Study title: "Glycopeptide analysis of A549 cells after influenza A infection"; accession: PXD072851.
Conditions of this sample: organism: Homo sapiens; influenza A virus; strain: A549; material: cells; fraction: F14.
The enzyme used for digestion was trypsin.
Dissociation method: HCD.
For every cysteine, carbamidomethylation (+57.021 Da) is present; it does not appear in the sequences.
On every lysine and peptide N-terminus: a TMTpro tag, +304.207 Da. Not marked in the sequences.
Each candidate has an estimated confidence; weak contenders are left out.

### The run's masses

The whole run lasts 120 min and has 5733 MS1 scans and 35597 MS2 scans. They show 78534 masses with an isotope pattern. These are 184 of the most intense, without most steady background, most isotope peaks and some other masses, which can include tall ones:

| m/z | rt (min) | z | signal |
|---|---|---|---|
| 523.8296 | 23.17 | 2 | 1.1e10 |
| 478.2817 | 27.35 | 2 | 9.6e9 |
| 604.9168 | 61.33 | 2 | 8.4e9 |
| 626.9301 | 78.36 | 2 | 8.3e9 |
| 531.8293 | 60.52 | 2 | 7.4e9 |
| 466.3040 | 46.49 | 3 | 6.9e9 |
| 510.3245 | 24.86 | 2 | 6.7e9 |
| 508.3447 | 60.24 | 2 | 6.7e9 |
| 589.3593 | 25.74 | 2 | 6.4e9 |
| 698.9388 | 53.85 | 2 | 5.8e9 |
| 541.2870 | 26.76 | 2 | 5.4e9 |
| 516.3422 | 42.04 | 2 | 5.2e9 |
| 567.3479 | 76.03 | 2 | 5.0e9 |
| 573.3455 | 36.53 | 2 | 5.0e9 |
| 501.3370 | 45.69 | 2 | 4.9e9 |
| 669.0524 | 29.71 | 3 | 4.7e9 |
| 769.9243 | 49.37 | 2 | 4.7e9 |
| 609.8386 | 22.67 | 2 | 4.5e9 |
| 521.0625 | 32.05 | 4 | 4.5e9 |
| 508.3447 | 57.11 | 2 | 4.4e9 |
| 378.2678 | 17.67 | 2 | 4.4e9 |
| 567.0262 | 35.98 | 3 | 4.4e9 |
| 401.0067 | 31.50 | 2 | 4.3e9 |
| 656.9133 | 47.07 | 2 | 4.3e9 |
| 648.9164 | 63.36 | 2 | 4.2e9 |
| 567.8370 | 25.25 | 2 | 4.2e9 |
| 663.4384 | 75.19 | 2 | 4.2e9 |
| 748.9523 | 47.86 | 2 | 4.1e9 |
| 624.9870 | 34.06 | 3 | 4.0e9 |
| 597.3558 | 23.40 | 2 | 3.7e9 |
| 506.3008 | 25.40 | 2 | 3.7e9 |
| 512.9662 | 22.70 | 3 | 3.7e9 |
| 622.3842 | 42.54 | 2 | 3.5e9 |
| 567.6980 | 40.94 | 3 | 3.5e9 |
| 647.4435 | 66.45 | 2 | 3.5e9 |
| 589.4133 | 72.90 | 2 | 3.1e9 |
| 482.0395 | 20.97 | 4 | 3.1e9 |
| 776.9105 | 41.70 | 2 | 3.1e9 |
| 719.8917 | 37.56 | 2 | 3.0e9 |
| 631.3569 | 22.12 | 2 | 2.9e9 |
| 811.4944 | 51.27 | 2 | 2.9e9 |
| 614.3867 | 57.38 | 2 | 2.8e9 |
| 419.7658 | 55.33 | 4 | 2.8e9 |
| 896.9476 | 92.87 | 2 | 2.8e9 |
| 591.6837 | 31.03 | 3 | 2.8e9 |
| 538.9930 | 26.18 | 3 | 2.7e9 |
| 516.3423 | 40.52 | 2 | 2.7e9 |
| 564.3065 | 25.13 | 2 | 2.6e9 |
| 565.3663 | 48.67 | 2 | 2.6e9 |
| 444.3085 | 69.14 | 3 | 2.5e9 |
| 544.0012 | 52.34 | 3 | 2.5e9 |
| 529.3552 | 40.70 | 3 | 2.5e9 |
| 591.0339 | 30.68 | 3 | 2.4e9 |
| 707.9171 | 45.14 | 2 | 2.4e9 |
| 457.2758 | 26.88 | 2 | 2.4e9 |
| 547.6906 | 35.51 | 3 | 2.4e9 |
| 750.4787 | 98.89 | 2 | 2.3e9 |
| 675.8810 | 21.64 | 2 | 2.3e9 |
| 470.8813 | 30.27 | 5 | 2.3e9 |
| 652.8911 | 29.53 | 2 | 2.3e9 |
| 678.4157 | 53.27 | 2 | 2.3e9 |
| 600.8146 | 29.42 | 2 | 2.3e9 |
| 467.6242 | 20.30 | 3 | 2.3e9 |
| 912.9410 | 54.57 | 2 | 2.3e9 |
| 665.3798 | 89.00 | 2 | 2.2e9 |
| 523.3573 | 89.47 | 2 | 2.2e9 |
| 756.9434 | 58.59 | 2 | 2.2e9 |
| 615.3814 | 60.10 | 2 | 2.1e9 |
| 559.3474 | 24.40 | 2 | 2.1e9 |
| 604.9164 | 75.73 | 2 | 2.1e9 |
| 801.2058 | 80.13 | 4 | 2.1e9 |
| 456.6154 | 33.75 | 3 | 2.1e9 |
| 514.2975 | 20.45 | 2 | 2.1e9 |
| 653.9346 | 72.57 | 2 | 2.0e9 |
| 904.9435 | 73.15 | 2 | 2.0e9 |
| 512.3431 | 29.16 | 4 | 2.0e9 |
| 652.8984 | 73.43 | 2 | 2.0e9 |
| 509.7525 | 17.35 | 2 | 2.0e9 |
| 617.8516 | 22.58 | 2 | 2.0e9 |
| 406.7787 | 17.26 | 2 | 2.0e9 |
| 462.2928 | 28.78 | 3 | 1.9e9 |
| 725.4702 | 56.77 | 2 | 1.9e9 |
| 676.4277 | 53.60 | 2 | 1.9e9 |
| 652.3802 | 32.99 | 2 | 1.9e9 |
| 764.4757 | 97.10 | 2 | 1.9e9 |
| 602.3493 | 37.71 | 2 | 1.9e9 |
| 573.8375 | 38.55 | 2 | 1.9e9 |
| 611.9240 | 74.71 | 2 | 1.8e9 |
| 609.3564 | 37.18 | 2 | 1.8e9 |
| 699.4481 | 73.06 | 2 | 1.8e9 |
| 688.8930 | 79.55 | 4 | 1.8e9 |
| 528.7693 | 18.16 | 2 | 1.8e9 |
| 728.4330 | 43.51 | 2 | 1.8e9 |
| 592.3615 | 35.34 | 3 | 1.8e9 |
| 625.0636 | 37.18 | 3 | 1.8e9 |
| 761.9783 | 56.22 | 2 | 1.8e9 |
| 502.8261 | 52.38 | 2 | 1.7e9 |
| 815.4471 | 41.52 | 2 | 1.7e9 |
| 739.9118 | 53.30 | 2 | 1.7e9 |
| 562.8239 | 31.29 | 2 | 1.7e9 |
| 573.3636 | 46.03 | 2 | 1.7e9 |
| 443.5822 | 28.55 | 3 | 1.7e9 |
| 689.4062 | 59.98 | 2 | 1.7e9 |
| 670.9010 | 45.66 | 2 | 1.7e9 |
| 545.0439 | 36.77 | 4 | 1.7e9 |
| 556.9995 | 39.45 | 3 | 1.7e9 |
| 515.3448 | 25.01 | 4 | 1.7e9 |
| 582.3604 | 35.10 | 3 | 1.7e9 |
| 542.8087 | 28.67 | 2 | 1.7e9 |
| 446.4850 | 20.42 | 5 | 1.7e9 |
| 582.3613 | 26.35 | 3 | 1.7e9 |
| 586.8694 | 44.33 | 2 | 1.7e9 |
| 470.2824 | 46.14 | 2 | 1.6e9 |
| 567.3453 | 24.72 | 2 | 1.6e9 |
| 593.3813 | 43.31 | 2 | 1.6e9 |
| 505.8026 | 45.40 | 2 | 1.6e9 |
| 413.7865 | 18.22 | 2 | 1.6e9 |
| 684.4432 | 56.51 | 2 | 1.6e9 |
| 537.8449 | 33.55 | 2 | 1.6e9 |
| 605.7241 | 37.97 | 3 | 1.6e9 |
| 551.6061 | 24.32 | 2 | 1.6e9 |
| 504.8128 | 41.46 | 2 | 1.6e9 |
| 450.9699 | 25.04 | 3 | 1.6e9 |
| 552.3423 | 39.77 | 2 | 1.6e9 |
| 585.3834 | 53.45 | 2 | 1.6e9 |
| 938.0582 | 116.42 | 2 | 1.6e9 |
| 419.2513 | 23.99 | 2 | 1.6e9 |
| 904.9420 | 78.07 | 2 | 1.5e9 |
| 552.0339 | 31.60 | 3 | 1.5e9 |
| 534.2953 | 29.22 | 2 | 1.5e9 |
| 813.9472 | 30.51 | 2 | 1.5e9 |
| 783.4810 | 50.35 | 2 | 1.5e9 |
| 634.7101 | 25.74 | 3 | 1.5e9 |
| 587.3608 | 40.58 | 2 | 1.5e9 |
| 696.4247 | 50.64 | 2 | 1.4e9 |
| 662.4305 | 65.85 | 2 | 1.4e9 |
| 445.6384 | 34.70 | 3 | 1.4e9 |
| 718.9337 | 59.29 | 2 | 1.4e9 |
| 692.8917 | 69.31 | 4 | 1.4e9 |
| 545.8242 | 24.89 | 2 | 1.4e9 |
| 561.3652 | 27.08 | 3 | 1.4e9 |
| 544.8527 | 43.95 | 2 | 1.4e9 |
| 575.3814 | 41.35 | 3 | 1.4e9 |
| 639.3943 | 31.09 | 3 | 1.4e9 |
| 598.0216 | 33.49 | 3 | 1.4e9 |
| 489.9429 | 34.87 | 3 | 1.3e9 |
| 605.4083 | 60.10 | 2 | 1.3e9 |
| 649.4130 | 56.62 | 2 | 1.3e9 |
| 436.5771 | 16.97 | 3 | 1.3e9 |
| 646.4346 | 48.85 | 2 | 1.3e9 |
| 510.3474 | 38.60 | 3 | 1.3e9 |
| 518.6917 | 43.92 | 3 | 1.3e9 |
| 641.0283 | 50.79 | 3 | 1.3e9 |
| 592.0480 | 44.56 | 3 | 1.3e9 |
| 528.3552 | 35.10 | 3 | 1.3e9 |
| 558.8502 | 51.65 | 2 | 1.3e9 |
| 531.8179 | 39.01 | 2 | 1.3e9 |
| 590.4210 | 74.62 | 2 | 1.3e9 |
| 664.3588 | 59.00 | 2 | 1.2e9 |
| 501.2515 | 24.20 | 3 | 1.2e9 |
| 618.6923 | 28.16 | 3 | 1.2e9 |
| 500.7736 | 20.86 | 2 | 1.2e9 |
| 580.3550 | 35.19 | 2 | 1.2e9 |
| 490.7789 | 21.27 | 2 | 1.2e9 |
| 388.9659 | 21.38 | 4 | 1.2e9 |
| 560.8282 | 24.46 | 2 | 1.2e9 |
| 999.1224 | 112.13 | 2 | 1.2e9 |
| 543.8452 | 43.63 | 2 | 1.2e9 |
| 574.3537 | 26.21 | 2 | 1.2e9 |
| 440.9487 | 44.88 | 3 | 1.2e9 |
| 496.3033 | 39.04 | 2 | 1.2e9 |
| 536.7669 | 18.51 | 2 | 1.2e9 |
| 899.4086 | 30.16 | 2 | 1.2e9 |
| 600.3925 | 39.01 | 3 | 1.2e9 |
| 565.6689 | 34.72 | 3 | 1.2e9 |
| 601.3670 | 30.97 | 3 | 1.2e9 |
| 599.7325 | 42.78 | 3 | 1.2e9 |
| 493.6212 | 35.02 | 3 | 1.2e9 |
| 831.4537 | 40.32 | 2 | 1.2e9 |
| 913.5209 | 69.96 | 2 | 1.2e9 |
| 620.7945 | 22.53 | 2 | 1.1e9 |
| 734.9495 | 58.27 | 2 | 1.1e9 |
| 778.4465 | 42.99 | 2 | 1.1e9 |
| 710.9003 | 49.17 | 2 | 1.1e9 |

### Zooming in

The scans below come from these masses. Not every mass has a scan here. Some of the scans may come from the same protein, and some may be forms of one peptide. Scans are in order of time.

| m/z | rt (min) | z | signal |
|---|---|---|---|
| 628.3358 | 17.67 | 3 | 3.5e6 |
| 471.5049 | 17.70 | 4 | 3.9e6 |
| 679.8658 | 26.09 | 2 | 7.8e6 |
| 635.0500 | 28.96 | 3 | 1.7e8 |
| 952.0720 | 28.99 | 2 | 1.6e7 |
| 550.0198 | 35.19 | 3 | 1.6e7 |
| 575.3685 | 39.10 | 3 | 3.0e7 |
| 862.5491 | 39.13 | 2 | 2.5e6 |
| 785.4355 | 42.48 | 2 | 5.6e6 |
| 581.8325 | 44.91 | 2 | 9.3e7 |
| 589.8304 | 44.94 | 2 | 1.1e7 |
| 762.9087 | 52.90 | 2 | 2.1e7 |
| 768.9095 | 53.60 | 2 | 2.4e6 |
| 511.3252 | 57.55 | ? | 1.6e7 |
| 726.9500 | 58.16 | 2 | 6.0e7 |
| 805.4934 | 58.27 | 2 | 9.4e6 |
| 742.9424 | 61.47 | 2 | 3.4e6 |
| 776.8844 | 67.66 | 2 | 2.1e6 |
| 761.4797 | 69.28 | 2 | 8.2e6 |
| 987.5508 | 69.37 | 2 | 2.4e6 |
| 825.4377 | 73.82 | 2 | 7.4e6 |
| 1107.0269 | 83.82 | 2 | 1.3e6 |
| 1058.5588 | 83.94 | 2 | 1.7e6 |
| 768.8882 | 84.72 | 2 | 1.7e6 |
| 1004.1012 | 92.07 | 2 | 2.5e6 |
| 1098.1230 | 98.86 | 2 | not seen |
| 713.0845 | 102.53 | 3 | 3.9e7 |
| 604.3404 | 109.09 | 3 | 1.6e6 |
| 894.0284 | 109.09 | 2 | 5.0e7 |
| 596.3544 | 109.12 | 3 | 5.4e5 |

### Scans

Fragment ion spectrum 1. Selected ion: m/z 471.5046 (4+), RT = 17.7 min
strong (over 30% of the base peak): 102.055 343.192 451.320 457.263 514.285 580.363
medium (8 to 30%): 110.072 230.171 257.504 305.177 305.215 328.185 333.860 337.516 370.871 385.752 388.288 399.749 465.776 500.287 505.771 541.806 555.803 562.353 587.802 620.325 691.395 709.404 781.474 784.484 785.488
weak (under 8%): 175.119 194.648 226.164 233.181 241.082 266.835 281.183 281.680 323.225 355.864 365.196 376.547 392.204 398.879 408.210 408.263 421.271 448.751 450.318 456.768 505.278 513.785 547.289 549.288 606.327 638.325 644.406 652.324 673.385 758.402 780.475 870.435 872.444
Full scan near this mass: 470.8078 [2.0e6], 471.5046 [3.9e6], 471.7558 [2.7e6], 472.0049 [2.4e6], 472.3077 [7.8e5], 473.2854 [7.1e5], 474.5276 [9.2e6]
Fragment ions: y1 at 451.320, y1++ at 226.164, y2 at 580.363, y3 at 709.404, b4++ at 399.749, b4+++ at 266.835, b5++ at 457.263, b5+++ at 305.177, b6++ at 514.285, b6+++ at 343.192, b7++ at 587.802, b7+++ at 392.204, b8++ at 652.324, y2-H2O at 562.353, y2-H2O++ at 281.680, y3-H2O at 691.395, b3-NH3 at 644.406, b4-H2O at 780.475, b5-NH3++ at 448.751, b6-H2O++ at 505.278, b6-NH3++ at 505.771, immonium E at 102.055, immonium H at 110.072, whole tag at 305.215
Best match: RLSHDNM[Oxidation]EEK
Estimated confidence: 98%
Protein: Serine/threonine-protein phosphatase 1 regulatory subunit 10 (PPP1R10, Q96QC0)

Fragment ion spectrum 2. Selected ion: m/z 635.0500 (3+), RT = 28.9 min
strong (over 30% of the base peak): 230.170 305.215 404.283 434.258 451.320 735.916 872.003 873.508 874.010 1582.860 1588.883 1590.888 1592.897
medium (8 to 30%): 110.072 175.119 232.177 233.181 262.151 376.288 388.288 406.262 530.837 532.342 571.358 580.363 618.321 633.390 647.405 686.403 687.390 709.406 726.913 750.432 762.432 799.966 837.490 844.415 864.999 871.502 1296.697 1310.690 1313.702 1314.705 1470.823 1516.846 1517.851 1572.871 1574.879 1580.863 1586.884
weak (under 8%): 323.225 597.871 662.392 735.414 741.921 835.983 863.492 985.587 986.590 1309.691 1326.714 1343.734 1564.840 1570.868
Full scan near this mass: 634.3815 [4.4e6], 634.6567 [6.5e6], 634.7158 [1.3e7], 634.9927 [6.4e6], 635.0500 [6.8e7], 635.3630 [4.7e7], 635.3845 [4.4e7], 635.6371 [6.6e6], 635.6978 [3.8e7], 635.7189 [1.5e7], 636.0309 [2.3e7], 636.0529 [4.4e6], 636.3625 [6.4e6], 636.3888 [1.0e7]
Fragment ions: y1 at 451.320, y2 at 580.363, y3 at 709.406, y4++ at 571.358, y6++ at 686.403, y7++ at 750.432, b1 at 404.283, b2 at 532.342, b3 at 633.390, b4 at 762.432, b5++ at 597.871, b6++ at 662.392, b7++ at 726.913, y7-NH3++ at 741.921, a1 at 376.288, whole tag at 305.215
Best match: VQTEKEEK
Estimated confidence: 99%
Protein: Pre-mRNA-processing factor 40 homolog A (PRPF40A, O75400)

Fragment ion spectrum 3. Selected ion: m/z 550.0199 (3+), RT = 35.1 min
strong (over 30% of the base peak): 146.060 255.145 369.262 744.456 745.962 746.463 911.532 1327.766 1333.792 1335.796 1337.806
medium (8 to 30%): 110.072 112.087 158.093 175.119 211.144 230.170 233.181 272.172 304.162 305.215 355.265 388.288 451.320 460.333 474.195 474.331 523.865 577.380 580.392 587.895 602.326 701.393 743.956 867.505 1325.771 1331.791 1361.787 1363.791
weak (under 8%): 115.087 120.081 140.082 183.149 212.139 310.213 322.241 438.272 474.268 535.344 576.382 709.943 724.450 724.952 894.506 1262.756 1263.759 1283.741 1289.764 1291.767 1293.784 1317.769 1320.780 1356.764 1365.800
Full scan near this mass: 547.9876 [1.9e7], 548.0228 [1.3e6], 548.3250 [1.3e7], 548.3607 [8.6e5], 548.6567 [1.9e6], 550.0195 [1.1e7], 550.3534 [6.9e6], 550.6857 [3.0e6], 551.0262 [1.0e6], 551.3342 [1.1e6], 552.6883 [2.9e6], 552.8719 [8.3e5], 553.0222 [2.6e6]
Fragment ions: y1 at 175.119, y2 at 272.172, y4 at 474.268, y5 at 602.326, y6 at 701.393, y8 at 911.532, b1++ at 369.262, b3++ at 474.331, b4++ at 523.865, b5++ at 587.895, y1-NH3 at 158.093, y2-NH3 at 255.145, y8-NH3 at 894.506, internal PLV at 310.213, internal PLVQ at 438.272, immonium R-NH3 at 112.087, whole tag at 305.215
Best match: KPLVQTTPR
Estimated confidence: 99%
Protein: E3 ubiquitin ligase RNF121 (RNF121, Q9H920)

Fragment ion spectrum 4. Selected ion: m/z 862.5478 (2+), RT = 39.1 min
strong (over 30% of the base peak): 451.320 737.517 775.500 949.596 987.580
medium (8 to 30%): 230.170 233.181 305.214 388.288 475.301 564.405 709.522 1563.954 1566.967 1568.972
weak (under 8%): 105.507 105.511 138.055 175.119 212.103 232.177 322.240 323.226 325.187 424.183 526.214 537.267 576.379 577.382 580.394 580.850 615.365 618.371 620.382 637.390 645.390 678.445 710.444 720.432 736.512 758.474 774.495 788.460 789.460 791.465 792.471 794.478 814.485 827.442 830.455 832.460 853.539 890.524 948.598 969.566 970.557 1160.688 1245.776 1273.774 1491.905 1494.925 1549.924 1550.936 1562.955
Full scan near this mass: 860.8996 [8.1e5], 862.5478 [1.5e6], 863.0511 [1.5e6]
Fragment ions: y1 at 451.320, y2 at 564.405, y3 at 678.445, y4 at 775.500, y5 at 890.524, y6 at 987.580, b1 at 737.517, b3 at 949.596, b5 at 1160.688, b5++ at 580.850, b6 at 1273.774, b6++ at 637.390, y4-NH3 at 758.474, y6-H2O at 969.566, y6-NH3 at 970.557, a1 at 709.522, a6 at 1245.776, precursor-H2O++ at 853.539, internal PN at 212.103, internal PNI at 325.187, internal PDPN at 424.183, internal PDPNI at 537.267, whole tag at 305.214
Best match: KPDPNIK
Estimated confidence: 99%
Protein: Cytoplasmic dynein 1 light intermediate chain 2 (DYNC1LI2, O43237)

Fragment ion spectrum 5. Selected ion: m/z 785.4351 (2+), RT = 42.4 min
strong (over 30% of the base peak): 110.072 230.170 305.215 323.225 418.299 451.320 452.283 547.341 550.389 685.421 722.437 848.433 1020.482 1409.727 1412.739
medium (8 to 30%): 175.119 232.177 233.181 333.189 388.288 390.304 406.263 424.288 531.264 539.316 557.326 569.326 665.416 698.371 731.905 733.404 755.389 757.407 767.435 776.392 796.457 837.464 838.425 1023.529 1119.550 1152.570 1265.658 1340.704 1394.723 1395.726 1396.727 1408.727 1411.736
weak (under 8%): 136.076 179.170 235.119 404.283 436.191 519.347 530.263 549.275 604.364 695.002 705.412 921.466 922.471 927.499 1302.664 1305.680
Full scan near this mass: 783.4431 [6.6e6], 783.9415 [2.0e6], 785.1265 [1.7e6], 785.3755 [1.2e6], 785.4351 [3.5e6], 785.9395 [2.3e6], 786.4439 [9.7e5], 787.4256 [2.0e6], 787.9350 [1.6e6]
Fragment ions: y1 at 451.320, y2 at 550.389, y3 at 665.416, y4 at 722.437, y5 at 837.464, y7 at 1023.529, y8 at 1152.570, b1 at 418.299, b2 at 547.341, b3 at 604.364, b4 at 733.404, b5 at 848.433, b7 at 1020.482, b8 at 1119.550, y4-NH3 at 705.412, a1 at 390.304, a2 at 519.347, whole tag at 305.215
Best match: LEGEDGDVK
Estimated confidence: 99%
Protein: Isoform 3 of Ligand-dependent corepressor (LCOR, Q96JN0-3)

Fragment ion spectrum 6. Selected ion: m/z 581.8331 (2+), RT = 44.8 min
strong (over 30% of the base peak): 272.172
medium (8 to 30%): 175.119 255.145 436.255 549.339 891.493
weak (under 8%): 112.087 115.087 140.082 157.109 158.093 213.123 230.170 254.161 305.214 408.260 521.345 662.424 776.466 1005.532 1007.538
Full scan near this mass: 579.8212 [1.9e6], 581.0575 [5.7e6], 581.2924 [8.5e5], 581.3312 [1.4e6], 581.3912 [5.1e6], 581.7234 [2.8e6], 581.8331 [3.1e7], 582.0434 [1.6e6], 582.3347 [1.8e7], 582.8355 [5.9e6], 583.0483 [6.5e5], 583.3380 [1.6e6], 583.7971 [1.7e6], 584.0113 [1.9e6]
Fragment ions: y1 at 175.119, y2 at 272.172, b1 at 436.255, b2 at 549.339, b3 at 662.424, b4 at 776.466, b5 at 891.493, y1-H2O at 157.109, y1-NH3 at 158.093, y2-H2O at 254.161, y2-NH3 at 255.145, a1 at 408.260, a2 at 521.345, immonium R-NH3 at 112.087, whole tag at 305.214
Best match: MIINDPR
Estimated confidence: 99%
Protein: Pre-mRNA-processing factor 40 homolog A (PRPF40A, O75400)

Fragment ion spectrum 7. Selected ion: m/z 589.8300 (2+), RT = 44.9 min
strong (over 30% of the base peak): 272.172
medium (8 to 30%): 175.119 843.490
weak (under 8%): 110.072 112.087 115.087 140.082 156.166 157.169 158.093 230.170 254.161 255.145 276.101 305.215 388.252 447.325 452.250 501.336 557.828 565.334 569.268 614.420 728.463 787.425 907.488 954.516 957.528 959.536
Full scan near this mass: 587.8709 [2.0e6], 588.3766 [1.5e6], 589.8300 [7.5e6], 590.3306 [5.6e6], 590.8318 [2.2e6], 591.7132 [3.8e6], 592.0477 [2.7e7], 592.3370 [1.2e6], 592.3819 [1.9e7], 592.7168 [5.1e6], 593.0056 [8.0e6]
Relative to scan 6, this peptide measures about 15.99 Da heavier. Shared peaks include that scan's y1 and y2. Moved by the same mass: scan 6's b1 to 452.250, b2 to 565.334, b5 to 907.488.
Fragment ions: y1 at 175.119, y2 at 272.172, b1 at 452.250, b2 at 565.334, b5 at 907.488, y1-NH3 at 158.093, y2-H2O at 254.161, y2-NH3 at 255.145, b2-CH4SO at 501.336, b3-CH4SO at 614.420, b4-CH4SO at 728.463, b5-CH4SO at 843.490, precursor-CH4SO++ at 557.828, immonium R-NH3 at 112.087, whole tag at 305.215
Best match: M[Oxidation]IINDPR
Estimated confidence: 95%
Protein: Pre-mRNA-processing factor 40 homolog A (PRPF40A, O75400)

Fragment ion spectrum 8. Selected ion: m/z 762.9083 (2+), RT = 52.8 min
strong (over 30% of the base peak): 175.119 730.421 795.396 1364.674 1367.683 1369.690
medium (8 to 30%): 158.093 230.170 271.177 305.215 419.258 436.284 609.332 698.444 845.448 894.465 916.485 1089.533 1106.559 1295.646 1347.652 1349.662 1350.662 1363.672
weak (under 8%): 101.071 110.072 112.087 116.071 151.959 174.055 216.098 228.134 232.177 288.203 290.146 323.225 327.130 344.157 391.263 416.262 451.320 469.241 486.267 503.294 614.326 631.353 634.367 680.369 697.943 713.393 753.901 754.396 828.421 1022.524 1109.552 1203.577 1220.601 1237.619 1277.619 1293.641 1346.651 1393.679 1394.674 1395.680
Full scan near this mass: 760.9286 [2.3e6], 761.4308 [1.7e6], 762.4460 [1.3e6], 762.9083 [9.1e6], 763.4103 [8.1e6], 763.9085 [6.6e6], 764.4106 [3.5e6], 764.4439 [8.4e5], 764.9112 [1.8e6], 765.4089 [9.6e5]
Fragment ions: y1 at 175.119, y2 at 288.203, y3 at 416.262, y4 at 503.294, y5 at 631.353, y6 at 730.421, y7 at 845.448, y8 at 916.485, y9 at 1106.559, b1 at 419.258, b2 at 609.332, b3 at 680.369, b4 at 795.396, b5 at 894.465, b6 at 1022.524, b7 at 1109.552, b8 at 1237.619, y1-NH3 at 158.093, y2-NH3 at 271.177, y4-NH3 at 486.267, y5-NH3 at 614.326, y6-NH3 at 713.393, y7-NH3 at 828.421, y9-NH3 at 1089.533, a1 at 391.263, precursor-H2O++ at 753.901, precursor-NH3++ at 754.396, internal QS at 216.098, internal VQ at 228.134, internal QSQ at 344.157, immonium Q at 101.071, immonium R-NH3 at 112.087, whole tag at 305.215
Best match: NW[Trp->Kynurenin]ADVQSQLR
Estimated confidence: 90%
Protein: Protein transport protein Sec23B (SEC23B, Q15437)

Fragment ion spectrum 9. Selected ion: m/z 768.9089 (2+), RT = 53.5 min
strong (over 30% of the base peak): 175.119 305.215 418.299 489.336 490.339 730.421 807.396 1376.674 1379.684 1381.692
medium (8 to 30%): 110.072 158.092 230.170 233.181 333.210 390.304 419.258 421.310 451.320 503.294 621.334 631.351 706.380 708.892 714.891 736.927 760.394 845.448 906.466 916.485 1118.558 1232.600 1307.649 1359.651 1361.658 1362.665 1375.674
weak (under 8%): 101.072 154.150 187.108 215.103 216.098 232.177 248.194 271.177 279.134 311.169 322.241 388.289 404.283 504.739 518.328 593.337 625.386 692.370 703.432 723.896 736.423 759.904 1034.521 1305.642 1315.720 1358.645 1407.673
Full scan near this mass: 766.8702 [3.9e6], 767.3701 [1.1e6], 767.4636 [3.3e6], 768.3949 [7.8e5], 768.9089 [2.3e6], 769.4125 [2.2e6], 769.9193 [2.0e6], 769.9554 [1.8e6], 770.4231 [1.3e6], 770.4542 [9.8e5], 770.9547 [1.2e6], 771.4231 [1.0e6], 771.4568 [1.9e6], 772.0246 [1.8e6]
Relative to scan 8, the neutral mass is about 12.00 Da heavier. The peaks in common include that scan's b1, y1, y4, y5, y6, y7 and y8. Shifted by that mass: scan 8's b2 to 621.334, b3 to 692.370, b4 to 807.396, b5 to 906.466, b6 to 1034.521.
Fragment ions: y1 at 175.119, y4 at 503.294, y5 at 631.351, y6 at 730.421, y7 at 845.448, y8 at 916.485, y9 at 1118.558, b1 at 419.258, b2 at 621.334, b3 at 692.370, b4 at 807.396, b5 at 906.466, b6 at 1034.521, y1-NH3 at 158.092, y2-NH3 at 271.177, a2 at 593.337, precursor-H2O++ at 759.904, precursor-NH3++ at 760.394, immonium Q at 101.072, whole tag at 305.215
Best match: NW[Oxidation]ADVQSQLR
Estimated confidence: 90%
Protein: Protein transport protein Sec23B (SEC23B, Q15437)

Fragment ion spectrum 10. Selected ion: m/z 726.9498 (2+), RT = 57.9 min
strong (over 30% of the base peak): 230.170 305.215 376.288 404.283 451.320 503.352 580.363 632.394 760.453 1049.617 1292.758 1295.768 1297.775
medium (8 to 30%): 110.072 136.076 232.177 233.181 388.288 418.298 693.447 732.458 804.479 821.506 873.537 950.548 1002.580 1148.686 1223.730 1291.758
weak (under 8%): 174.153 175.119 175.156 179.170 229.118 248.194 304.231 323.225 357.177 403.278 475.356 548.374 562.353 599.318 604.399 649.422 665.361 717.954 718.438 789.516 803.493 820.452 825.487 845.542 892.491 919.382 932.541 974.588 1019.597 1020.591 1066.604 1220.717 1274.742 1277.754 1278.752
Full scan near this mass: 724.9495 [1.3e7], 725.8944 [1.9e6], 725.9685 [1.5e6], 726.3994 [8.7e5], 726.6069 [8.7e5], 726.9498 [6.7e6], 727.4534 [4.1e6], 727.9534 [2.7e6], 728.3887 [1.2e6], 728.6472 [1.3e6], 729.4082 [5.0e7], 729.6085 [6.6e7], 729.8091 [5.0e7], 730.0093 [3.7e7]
Fragment ions: y1 at 451.320, y2 at 580.363, y3 at 693.447, y4 at 821.506, y5 at 950.548, y6 at 1049.617, b1 at 404.283, b2 at 503.352, b3 at 632.394, b4 at 760.453, b5 at 873.537, b6 at 1002.580, y2-H2O at 562.353, y4-H2O at 803.493, y4-NH3 at 804.479, y5-H2O at 932.541, a1 at 376.288, a2 at 475.356, a3 at 604.399, a4 at 732.458, a5 at 845.542, a6 at 974.588, precursor-NH3++ at 718.438, internal VE at 229.118, internal VEQ at 357.177, whole tag at 305.215
Best match: VVEQLEK
Estimated confidence: 99%
Protein: Dipeptidyl peptidase 3 (DPP3, Q9NY33)

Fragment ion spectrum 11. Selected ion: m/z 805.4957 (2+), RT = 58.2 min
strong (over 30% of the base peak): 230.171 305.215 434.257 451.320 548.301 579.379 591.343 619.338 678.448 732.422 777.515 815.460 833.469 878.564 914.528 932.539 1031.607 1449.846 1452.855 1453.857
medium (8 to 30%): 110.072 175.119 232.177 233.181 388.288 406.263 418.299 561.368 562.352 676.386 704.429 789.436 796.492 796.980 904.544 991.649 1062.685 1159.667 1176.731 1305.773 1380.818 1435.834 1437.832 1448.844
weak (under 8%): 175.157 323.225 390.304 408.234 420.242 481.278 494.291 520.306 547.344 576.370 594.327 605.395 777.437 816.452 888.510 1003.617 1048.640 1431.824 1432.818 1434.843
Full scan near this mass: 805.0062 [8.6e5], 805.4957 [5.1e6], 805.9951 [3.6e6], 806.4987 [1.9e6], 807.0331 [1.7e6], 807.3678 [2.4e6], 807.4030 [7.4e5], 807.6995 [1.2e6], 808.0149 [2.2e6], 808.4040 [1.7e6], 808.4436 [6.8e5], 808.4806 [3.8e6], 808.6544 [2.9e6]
Fragment ions: y1 at 451.320, y2 at 579.379, y3 at 678.448, y4 at 777.515, y5 at 878.564, y6 at 991.649, y7 at 1062.685, y8 at 1176.731, b1 at 434.257, b2 at 548.301, b3 at 619.338, b4 at 732.422, b5 at 833.469, b6 at 932.539, b7 at 1031.607, b8 at 1159.667, y2-H2O at 561.368, y2-NH3 at 562.352, b5-H2O at 815.460, b6-H2O at 914.528, a1 at 406.263, a2 at 520.306, a3 at 591.343, a4 at 704.429, a6 at 904.544, a7 at 1003.617, precursor-H2O++ at 796.492, precursor-NH3++ at 796.980, whole tag at 305.215
Best match: ENALTVVQK
Estimated confidence: 99%
Protein: Isoform 3 of Ligand-dependent corepressor (LCOR, Q96JN0-3)

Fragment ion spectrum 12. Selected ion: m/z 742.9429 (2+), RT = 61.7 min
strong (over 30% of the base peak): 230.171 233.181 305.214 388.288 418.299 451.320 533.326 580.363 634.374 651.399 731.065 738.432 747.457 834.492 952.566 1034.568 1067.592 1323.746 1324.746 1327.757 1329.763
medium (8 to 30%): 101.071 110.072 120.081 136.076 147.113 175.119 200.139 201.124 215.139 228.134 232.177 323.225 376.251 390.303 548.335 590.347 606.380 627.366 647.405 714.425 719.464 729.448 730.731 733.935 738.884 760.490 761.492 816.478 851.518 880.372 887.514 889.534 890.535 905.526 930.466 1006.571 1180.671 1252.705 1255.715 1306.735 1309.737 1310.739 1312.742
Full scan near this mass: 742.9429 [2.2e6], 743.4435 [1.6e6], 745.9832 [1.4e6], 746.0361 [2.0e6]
Fragment ions: y1 at 451.320, y2 at 580.363, y3 at 651.399, y4 at 738.432, y5 at 851.518, y6 at 952.566, y7 at 1067.592, b1 at 418.299, b2 at 533.326, b3 at 634.374, b4 at 747.457, b5 at 834.492, b6 at 905.526, b7 at 1034.568, b4-H2O at 729.448, b5-H2O at 816.478, b6-H2O at 887.514, a1 at 390.303, a3 at 606.380, a4 at 719.464, a7 at 1006.571, precursor-H2O++ at 733.935, internal LS at 201.124, internal TL at 215.139, whole tag at 305.214
Best match: LDTLSAEK
Estimated confidence: 99%
Protein: Huntingtin-interacting protein 1-related protein (HIP1R, O75146)

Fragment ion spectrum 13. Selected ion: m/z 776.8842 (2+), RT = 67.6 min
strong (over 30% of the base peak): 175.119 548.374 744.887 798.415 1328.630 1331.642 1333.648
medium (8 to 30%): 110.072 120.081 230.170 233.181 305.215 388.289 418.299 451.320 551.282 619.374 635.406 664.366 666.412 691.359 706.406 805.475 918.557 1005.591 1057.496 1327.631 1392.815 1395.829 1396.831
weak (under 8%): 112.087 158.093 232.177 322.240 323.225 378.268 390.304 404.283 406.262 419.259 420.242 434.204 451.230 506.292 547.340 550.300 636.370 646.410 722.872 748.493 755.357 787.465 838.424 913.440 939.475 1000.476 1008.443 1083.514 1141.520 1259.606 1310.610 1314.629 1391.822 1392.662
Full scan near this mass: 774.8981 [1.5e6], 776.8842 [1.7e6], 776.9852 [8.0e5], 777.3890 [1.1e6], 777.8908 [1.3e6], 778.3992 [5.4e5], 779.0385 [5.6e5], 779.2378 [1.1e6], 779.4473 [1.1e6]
Fragment ions: y1 at 175.119, y3 at 451.230, y4 at 550.300, y6 at 798.415, y7 at 913.440, y8 at 1000.476, b1 at 406.262, b4 at 755.357, y1-NH3 at 158.093, y3-NH3 at 434.204, y9-CH4SO at 1083.514, b4-CH4SO at 691.359, b5-CH4SO at 838.424, b6-CH4SO at 939.475, a1 at 378.268, precursor-CH4SO++ at 744.887, immonium R-NH3 at 112.087, immonium F at 120.081, whole tag at 305.215
Best match: TM[Oxidation]SDFTVFER
Estimated confidence: 99%
Protein: GATOR2 complex protein MIOS (MIOS, Q9NXC5)
Likely also present: NSLSVLSPK/2 at m/z 776.98, with y1 at 451.320, b2 at 506.292, y2 at 548.374, b3 at 619.374, y3 at 635.406, b4 at 706.406, y4 at 748.493, b5 at 805.475, b6 at 918.557, b7 at 1005.591

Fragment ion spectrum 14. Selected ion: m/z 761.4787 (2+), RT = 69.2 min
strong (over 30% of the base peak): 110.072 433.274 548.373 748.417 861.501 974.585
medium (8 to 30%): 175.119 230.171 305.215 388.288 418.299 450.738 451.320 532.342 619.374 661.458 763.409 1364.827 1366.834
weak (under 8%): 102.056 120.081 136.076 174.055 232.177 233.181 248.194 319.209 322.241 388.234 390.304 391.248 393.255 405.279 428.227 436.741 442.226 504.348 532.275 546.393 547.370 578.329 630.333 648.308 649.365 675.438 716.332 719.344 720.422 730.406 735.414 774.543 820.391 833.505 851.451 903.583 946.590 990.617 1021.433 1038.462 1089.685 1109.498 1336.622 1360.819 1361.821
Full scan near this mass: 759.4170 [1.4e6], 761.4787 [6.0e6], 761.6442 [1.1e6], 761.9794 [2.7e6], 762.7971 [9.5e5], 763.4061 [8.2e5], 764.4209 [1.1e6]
Fragment ions: y1 at 451.320, y2 at 548.373, y3 at 661.458, y4 at 774.543, y5 at 903.583, y6 at 990.617, y7 at 1089.685, b1 at 433.274, b2 at 532.342, b3 at 619.374, b4 at 748.417, b5 at 861.501, b6 at 974.585, b4-H2O at 730.406, a1 at 405.279, a2 at 504.348, a4 at 720.422, a5 at 833.505, a6 at 946.590, immonium E at 102.056, whole tag at 305.215
Best match: QVSEILPK
Estimated confidence: 99%
Protein: Isoform 3 of Ligand-dependent corepressor (LCOR, Q96JN0-3)

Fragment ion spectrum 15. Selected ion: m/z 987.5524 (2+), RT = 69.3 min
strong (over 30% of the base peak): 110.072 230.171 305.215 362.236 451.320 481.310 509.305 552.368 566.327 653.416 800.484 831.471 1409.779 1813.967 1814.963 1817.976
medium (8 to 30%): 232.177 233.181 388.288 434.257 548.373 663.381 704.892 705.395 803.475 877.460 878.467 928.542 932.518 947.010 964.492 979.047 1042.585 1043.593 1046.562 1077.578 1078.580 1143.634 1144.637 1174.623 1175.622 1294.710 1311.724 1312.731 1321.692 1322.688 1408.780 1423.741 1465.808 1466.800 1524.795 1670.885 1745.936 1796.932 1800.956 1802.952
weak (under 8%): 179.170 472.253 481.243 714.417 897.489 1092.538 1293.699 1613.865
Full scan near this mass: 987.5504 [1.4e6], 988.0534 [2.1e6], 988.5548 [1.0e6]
Fragment ions: y1 at 451.320, y2 at 552.368, y3 at 653.416, y4 at 800.484, y5 at 928.542, y6 at 1042.585, y7 at 1143.634, y9 at 1311.724, y10 at 1408.780, y10++ at 704.892, y11 at 1465.808, b1 at 362.236, b2 at 509.305, b3 at 566.327, b4 at 663.381, b6 at 831.471, b7 at 932.518, b8 at 1046.562, b9 at 1174.623, b10 at 1321.692, a2 at 481.310, a6 at 803.475, a10 at 1293.699, precursor-NH3++ at 979.047, internal PPATN at 481.243, whole tag at 305.215, y6 M+1 at 1043.593, y7 M+1 at 1144.637, b9 M+1 at 1175.622, a10 M+1 at 1294.710, b10 M+1 at 1322.688
Best match: GFGPPATNQFTTK
Estimated confidence: 99%
Protein: Receptor-type tyrosine-protein phosphatase mu (PTPRM, P28827)

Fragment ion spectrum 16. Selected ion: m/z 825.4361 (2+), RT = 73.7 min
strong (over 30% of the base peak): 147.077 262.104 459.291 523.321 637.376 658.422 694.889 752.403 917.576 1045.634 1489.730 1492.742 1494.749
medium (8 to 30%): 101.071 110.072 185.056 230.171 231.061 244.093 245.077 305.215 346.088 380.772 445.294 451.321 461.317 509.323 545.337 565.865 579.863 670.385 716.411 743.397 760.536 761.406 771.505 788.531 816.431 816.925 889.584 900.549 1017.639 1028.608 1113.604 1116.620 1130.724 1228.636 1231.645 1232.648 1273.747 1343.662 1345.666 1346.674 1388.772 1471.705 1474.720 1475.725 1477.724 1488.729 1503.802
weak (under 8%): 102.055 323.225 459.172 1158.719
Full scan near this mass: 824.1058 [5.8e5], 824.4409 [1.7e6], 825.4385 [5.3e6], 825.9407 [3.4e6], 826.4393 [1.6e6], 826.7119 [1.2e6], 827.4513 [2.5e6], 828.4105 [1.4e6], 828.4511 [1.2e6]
Fragment ions: y1 at 147.077, y2 at 262.104, b1 at 461.317, b4 at 788.531, b5 at 917.576, b5++ at 459.291, b6 at 1045.634, b6++ at 523.321, b7 at 1158.719, b7++ at 579.863, b8 at 1273.747, b8++ at 637.376, b9 at 1388.772, b9++ at 694.889, b10 at 1503.802, b10++ at 752.403, y2-H2O at 244.093, y2-NH3 at 245.077, b2-NH3 at 545.337, b3-NH3 at 658.422, b4-NH3 at 771.505, b5-NH3 at 900.549, b6-NH3 at 1028.608, b10-H2O++ at 743.397, a4 at 760.536, a5 at 889.584, a6 at 1017.639, a7 at 1130.724, precursor-H2O++ at 816.431, precursor-NH3++ at 816.925, internal DD at 231.061, internal DDD at 346.088, internal LDDD at 459.172, immonium Q at 101.071, immonium E at 102.055, whole tag at 305.215
Best match: RTLLEQLDDDQ
Estimated confidence: 99%
Protein: Pre-mRNA-processing factor 40 homolog A (PRPF40A, O75400)

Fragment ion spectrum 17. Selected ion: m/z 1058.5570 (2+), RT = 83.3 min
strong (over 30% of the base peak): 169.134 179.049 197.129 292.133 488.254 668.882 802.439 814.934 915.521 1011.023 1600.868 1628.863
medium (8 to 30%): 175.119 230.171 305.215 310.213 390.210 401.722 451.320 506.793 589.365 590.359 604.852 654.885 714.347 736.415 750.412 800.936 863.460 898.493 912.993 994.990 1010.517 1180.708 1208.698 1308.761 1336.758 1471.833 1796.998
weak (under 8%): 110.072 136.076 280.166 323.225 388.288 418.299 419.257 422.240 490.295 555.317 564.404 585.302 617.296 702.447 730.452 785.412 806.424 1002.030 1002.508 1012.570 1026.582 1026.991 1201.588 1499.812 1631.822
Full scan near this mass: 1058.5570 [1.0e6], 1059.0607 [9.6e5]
Fragment ions: y1 at 179.049, y2 at 292.133, y4 at 488.254, y5 at 617.296, y10 at 1201.588, b2 at 590.359, b4 at 802.439, b5 at 915.521, b6 at 1012.570, b7++ at 555.317, b8 at 1208.698, b8++ at 604.852, b9 at 1336.758, b9++ at 668.882, b10 at 1499.812, b10++ at 750.412, b11 at 1628.863, b11++ at 814.934, b12++ at 863.460, b13++ at 912.993, b4-NH3 at 785.412, b5-NH3 at 898.493, b11-NH3++ at 806.424, a8 at 1180.708, a9 at 1308.761, a11 at 1600.868, internal PV-CO at 169.134, internal PV at 197.129, internal PVL at 310.213, internal PPVQ at 422.240, internal PPVQY at 585.302, internal PPVQYE at 714.347, immonium Y at 136.076, whole tag at 305.215
Best match: ERPDLPPVQYEPVLC
Estimated confidence: 95%
Protein: Protein transport protein Sec23B (SEC23B, Q15437)

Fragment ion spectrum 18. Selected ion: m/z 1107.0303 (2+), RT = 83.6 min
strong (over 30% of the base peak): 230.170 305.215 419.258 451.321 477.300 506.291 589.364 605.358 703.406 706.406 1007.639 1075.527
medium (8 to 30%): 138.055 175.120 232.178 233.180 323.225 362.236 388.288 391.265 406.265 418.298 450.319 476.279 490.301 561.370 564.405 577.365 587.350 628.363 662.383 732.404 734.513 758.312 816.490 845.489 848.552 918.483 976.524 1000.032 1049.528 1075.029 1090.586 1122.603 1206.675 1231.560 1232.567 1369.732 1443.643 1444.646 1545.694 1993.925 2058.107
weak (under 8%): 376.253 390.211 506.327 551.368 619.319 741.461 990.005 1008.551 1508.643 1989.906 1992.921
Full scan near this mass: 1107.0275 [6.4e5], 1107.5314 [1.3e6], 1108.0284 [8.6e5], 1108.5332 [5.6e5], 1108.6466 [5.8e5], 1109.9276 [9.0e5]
Fragment ions: none made
Best match: not identified

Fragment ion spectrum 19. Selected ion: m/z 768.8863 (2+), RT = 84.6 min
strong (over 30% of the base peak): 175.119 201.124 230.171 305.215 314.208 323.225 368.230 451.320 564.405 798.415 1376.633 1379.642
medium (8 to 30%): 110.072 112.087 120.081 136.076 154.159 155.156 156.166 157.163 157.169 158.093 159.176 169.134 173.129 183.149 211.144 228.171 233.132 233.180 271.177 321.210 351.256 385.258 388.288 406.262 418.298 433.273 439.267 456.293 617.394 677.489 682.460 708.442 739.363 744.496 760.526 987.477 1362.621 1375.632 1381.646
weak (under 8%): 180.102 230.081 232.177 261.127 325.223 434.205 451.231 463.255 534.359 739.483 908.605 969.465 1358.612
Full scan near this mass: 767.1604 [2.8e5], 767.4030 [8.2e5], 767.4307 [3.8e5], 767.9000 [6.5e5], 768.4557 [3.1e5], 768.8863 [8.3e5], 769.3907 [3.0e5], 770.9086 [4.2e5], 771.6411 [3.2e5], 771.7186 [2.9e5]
Relative to scan 13, the neutral mass is about 16.00 Da lighter. Recurring here: scan 13's b1, y1, y3 and y6. Moved by the same mass: that scan's b4 to 739.363.
Fragment ions: y1 at 175.119, y3 at 451.231, y6 at 798.415, b1 at 406.262, b4 at 739.363, b6 at 987.477, y1-NH3 at 158.093, y3-NH3 at 434.205, b6-H2O at 969.465, immonium R-NH3 at 112.087, immonium F at 120.081, whole tag at 305.215
Best match: TMSDFTVFER
Estimated confidence: 99%
Protein: GATOR2 complex protein MIOS (MIOS, Q9NXC5)

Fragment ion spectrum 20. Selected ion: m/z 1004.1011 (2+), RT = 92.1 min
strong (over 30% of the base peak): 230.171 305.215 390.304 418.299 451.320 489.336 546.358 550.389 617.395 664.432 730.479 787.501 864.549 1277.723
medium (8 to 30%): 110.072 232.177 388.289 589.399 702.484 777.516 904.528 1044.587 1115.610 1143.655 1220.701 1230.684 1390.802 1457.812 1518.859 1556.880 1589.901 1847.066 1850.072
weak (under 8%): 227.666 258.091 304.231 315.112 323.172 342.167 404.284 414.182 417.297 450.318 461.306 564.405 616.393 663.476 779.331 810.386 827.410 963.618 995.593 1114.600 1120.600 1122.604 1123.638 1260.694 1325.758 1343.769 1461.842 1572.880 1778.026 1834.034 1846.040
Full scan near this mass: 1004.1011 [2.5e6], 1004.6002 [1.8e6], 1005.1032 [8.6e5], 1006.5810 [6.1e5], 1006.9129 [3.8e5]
Fragment ions: y1 at 451.320, y2 at 550.389, y3 at 664.432, y4 at 777.516, y5 at 864.549, y6 at 963.618, y7 at 1123.638, y8 at 1220.701, y9 at 1277.723, y10 at 1390.802, y11 at 1461.842, y12 at 1518.859, y13 at 1589.901, b1 at 418.299, b2 at 489.336, b3 at 546.358, b4 at 617.395, b5 at 730.479, b6 at 787.501, b8 at 1044.587, b9 at 1143.655, b10 at 1230.684, b11 at 1343.769, b12 at 1457.812, b13 at 1556.880, y9-NH3 at 1260.694, y13-NH3 at 1572.880, b11-H2O at 1325.758, a1 at 390.304, a4 at 589.399, a5 at 702.484, precursor-NH3++ at 995.593, internal PC at 258.091, internal GPC at 315.112, internal GPCV at 414.182, whole tag at 305.215
Best match: IAGAIGPCVSLNVK
Estimated confidence: 99%
Protein: Protein transport protein Sec23B (SEC23B, Q15437)

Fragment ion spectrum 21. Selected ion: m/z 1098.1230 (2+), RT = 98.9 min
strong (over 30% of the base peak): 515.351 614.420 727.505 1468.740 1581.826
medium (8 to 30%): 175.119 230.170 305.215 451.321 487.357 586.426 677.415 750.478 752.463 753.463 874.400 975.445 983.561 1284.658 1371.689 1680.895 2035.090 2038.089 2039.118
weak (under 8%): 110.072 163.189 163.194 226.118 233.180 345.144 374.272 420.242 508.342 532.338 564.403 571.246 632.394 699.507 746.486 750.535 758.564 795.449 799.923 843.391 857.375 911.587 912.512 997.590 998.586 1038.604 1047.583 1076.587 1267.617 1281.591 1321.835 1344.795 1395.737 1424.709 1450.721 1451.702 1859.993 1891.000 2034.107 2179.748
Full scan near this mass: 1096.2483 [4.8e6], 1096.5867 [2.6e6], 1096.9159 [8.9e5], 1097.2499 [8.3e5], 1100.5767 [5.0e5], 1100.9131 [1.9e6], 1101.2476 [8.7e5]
Fragment ions: y1 at 175.119, y8 at 874.400, y9 at 975.445, y12 at 1284.658, y13 at 1371.689, y14 at 1468.740, y15 at 1581.826, y16 at 1680.895, b2 at 515.351, b3 at 614.420, b4 at 727.505, b6 at 911.587, b10 at 1321.835, y8-NH3 at 857.375, y12-NH3 at 1267.617, y14-H2O at 1450.721, y14-NH3 at 1451.702, a1 at 374.272, a2 at 487.357, a3 at 586.426, a4 at 699.507, internal PGSNSQ at 571.246, whole tag at 305.215
Best match: PLVLPSPLVTPGSNSQER
Estimated confidence: 90%
Protein: Serine/threonine-protein phosphatase 1 regulatory subunit 10 (PPP1R10, Q96QC0)

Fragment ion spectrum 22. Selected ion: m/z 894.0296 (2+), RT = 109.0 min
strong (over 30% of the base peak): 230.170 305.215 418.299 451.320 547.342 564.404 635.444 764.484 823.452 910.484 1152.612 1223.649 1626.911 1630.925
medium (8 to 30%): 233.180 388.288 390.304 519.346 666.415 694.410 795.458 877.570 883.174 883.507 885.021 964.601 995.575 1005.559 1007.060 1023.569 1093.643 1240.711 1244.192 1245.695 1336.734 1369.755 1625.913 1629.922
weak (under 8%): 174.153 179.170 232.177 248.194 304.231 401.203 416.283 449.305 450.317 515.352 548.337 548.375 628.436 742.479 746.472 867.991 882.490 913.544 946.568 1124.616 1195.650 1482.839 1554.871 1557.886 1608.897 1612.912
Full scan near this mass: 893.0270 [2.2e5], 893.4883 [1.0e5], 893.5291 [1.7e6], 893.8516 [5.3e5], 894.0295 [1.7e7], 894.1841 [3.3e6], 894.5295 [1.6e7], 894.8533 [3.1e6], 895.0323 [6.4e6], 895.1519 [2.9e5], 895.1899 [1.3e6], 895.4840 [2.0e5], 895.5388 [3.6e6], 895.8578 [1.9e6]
Fragment ions: y1 at 451.320, y2 at 564.404, y3 at 635.444, y4 at 764.484, y5 at 877.570, y6 at 964.601, y7 at 1093.643, y8 at 1240.711, y9 at 1369.755, b1 at 418.299, b2 at 547.342, b3 at 694.410, b4 at 823.452, b5 at 910.484, b6 at 1023.569, b7 at 1152.612, b8 at 1223.649, b9 at 1336.734, y4-H2O at 746.472, b6-H2O at 1005.559, a1 at 390.304, a2 at 519.346, a3 at 666.415, a4 at 795.458, a5 at 882.490, a6 at 995.575, a7 at 1124.616, a8 at 1195.650, precursor-H2O++ at 885.021, internal SLEA at 401.203, whole tag at 305.215
Best match: LEFESLEALK
Estimated confidence: 99%
Protein: Anoctamin-10 (ANO10, Q9NW15)

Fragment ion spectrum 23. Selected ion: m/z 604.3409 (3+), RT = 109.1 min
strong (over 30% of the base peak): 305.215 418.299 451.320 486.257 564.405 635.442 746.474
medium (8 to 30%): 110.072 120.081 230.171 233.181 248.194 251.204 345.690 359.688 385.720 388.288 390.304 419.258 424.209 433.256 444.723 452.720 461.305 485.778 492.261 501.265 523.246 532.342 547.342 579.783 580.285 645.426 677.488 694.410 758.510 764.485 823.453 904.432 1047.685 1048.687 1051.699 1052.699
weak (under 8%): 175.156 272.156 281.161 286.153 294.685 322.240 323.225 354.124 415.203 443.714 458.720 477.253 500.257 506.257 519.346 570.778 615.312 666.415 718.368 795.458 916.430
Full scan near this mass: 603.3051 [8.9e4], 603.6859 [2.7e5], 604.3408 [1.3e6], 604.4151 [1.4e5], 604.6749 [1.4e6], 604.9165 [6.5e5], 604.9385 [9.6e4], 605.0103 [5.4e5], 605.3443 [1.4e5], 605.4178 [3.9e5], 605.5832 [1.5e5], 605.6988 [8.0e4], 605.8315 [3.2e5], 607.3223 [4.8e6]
Fragment ions: none made
Best match: none found

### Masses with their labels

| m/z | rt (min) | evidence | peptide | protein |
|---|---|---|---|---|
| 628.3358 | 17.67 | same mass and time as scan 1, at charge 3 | RLSHDNM[Oxidation]EEK | PPP1R10 |
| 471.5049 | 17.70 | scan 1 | RLSHDNM[Oxidation]EEK | PPP1R10 |
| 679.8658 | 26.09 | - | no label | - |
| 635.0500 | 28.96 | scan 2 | VQTEKEEK | PRPF40A |
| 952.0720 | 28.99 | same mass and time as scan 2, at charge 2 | VQTEKEEK | PRPF40A |
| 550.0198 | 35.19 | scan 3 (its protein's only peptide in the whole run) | KPLVQTTPR | RNF121 (rests on one peptide) |
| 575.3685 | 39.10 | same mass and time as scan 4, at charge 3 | KPDPNIK | DYNC1LI2 |
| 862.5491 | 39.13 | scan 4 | KPDPNIK | DYNC1LI2 |
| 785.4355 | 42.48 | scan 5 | LEGEDGDVK | LCOR |
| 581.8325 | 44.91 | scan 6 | MIINDPR | PRPF40A |
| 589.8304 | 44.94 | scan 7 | M[Oxidation]IINDPR | PRPF40A |
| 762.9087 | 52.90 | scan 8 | NW[Trp->Kynurenin]ADVQSQLR | SEC23B |
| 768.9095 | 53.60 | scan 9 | NW[Oxidation]ADVQSQLR | SEC23B |
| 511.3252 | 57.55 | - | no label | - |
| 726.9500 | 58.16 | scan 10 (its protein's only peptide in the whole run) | VVEQLEK | DPP3 (rests on one peptide) |
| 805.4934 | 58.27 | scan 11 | ENALTVVQK | LCOR |
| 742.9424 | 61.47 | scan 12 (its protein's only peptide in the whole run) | LDTLSAEK | HIP1R (rests on one peptide) |
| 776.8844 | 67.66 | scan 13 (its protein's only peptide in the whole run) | TM[Oxidation]SDFTVFER | MIOS (rests on one peptide) |
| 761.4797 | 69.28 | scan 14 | QVSEILPK | LCOR |
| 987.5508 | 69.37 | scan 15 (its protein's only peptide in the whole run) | GFGPPATNQFTTK | PTPRM (rests on one peptide) |
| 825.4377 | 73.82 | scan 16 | RTLLEQLDDDQ | PRPF40A |
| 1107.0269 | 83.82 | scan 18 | no label | - |
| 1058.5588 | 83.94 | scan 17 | ERPDLPPVQYEPVLC | SEC23B |
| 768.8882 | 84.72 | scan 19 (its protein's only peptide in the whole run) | TMSDFTVFER | MIOS (rests on one peptide) |
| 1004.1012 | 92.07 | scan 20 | IAGAIGPCVSLNVK | SEC23B |
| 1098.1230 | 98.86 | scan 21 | PLVLPSPLVTPGSNSQER | PPP1R10 |
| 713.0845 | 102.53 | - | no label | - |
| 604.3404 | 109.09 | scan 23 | no label | - |
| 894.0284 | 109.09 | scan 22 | LEFESLEALK | ANO10 |
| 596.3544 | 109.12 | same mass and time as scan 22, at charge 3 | LEFESLEALK | ANO10 |

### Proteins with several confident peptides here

- Scans 1 and 21: 2 peptides of Serine/threonine-protein phosphatase 1 regulatory subunit 10 (PPP1R10, Q96QC0). These scans cover residues 449-458 and 466-483 of its 940 residues.
- Scans 2, 6, 7 and 16: 3 peptides of Pre-mRNA-processing factor 40 homolog A (PRPF40A, O75400). These scans cover residues 421-427, 446-453 and 947-957 of its 957 residues.
- Scans 5, 11 and 14: 3 peptides of Isoform 3 of Ligand-dependent corepressor (LCOR, Q96JN0-3). These scans cover residues 237-245, 773-781 and 1385-1392 of its 1557 residues.
- Scans 8, 9, 17 and 20: 3 peptides of Protein transport protein Sec23B (SEC23B, Q15437). These scans cover residues 47-61, 418-431 and 504-513 of its 767 residues.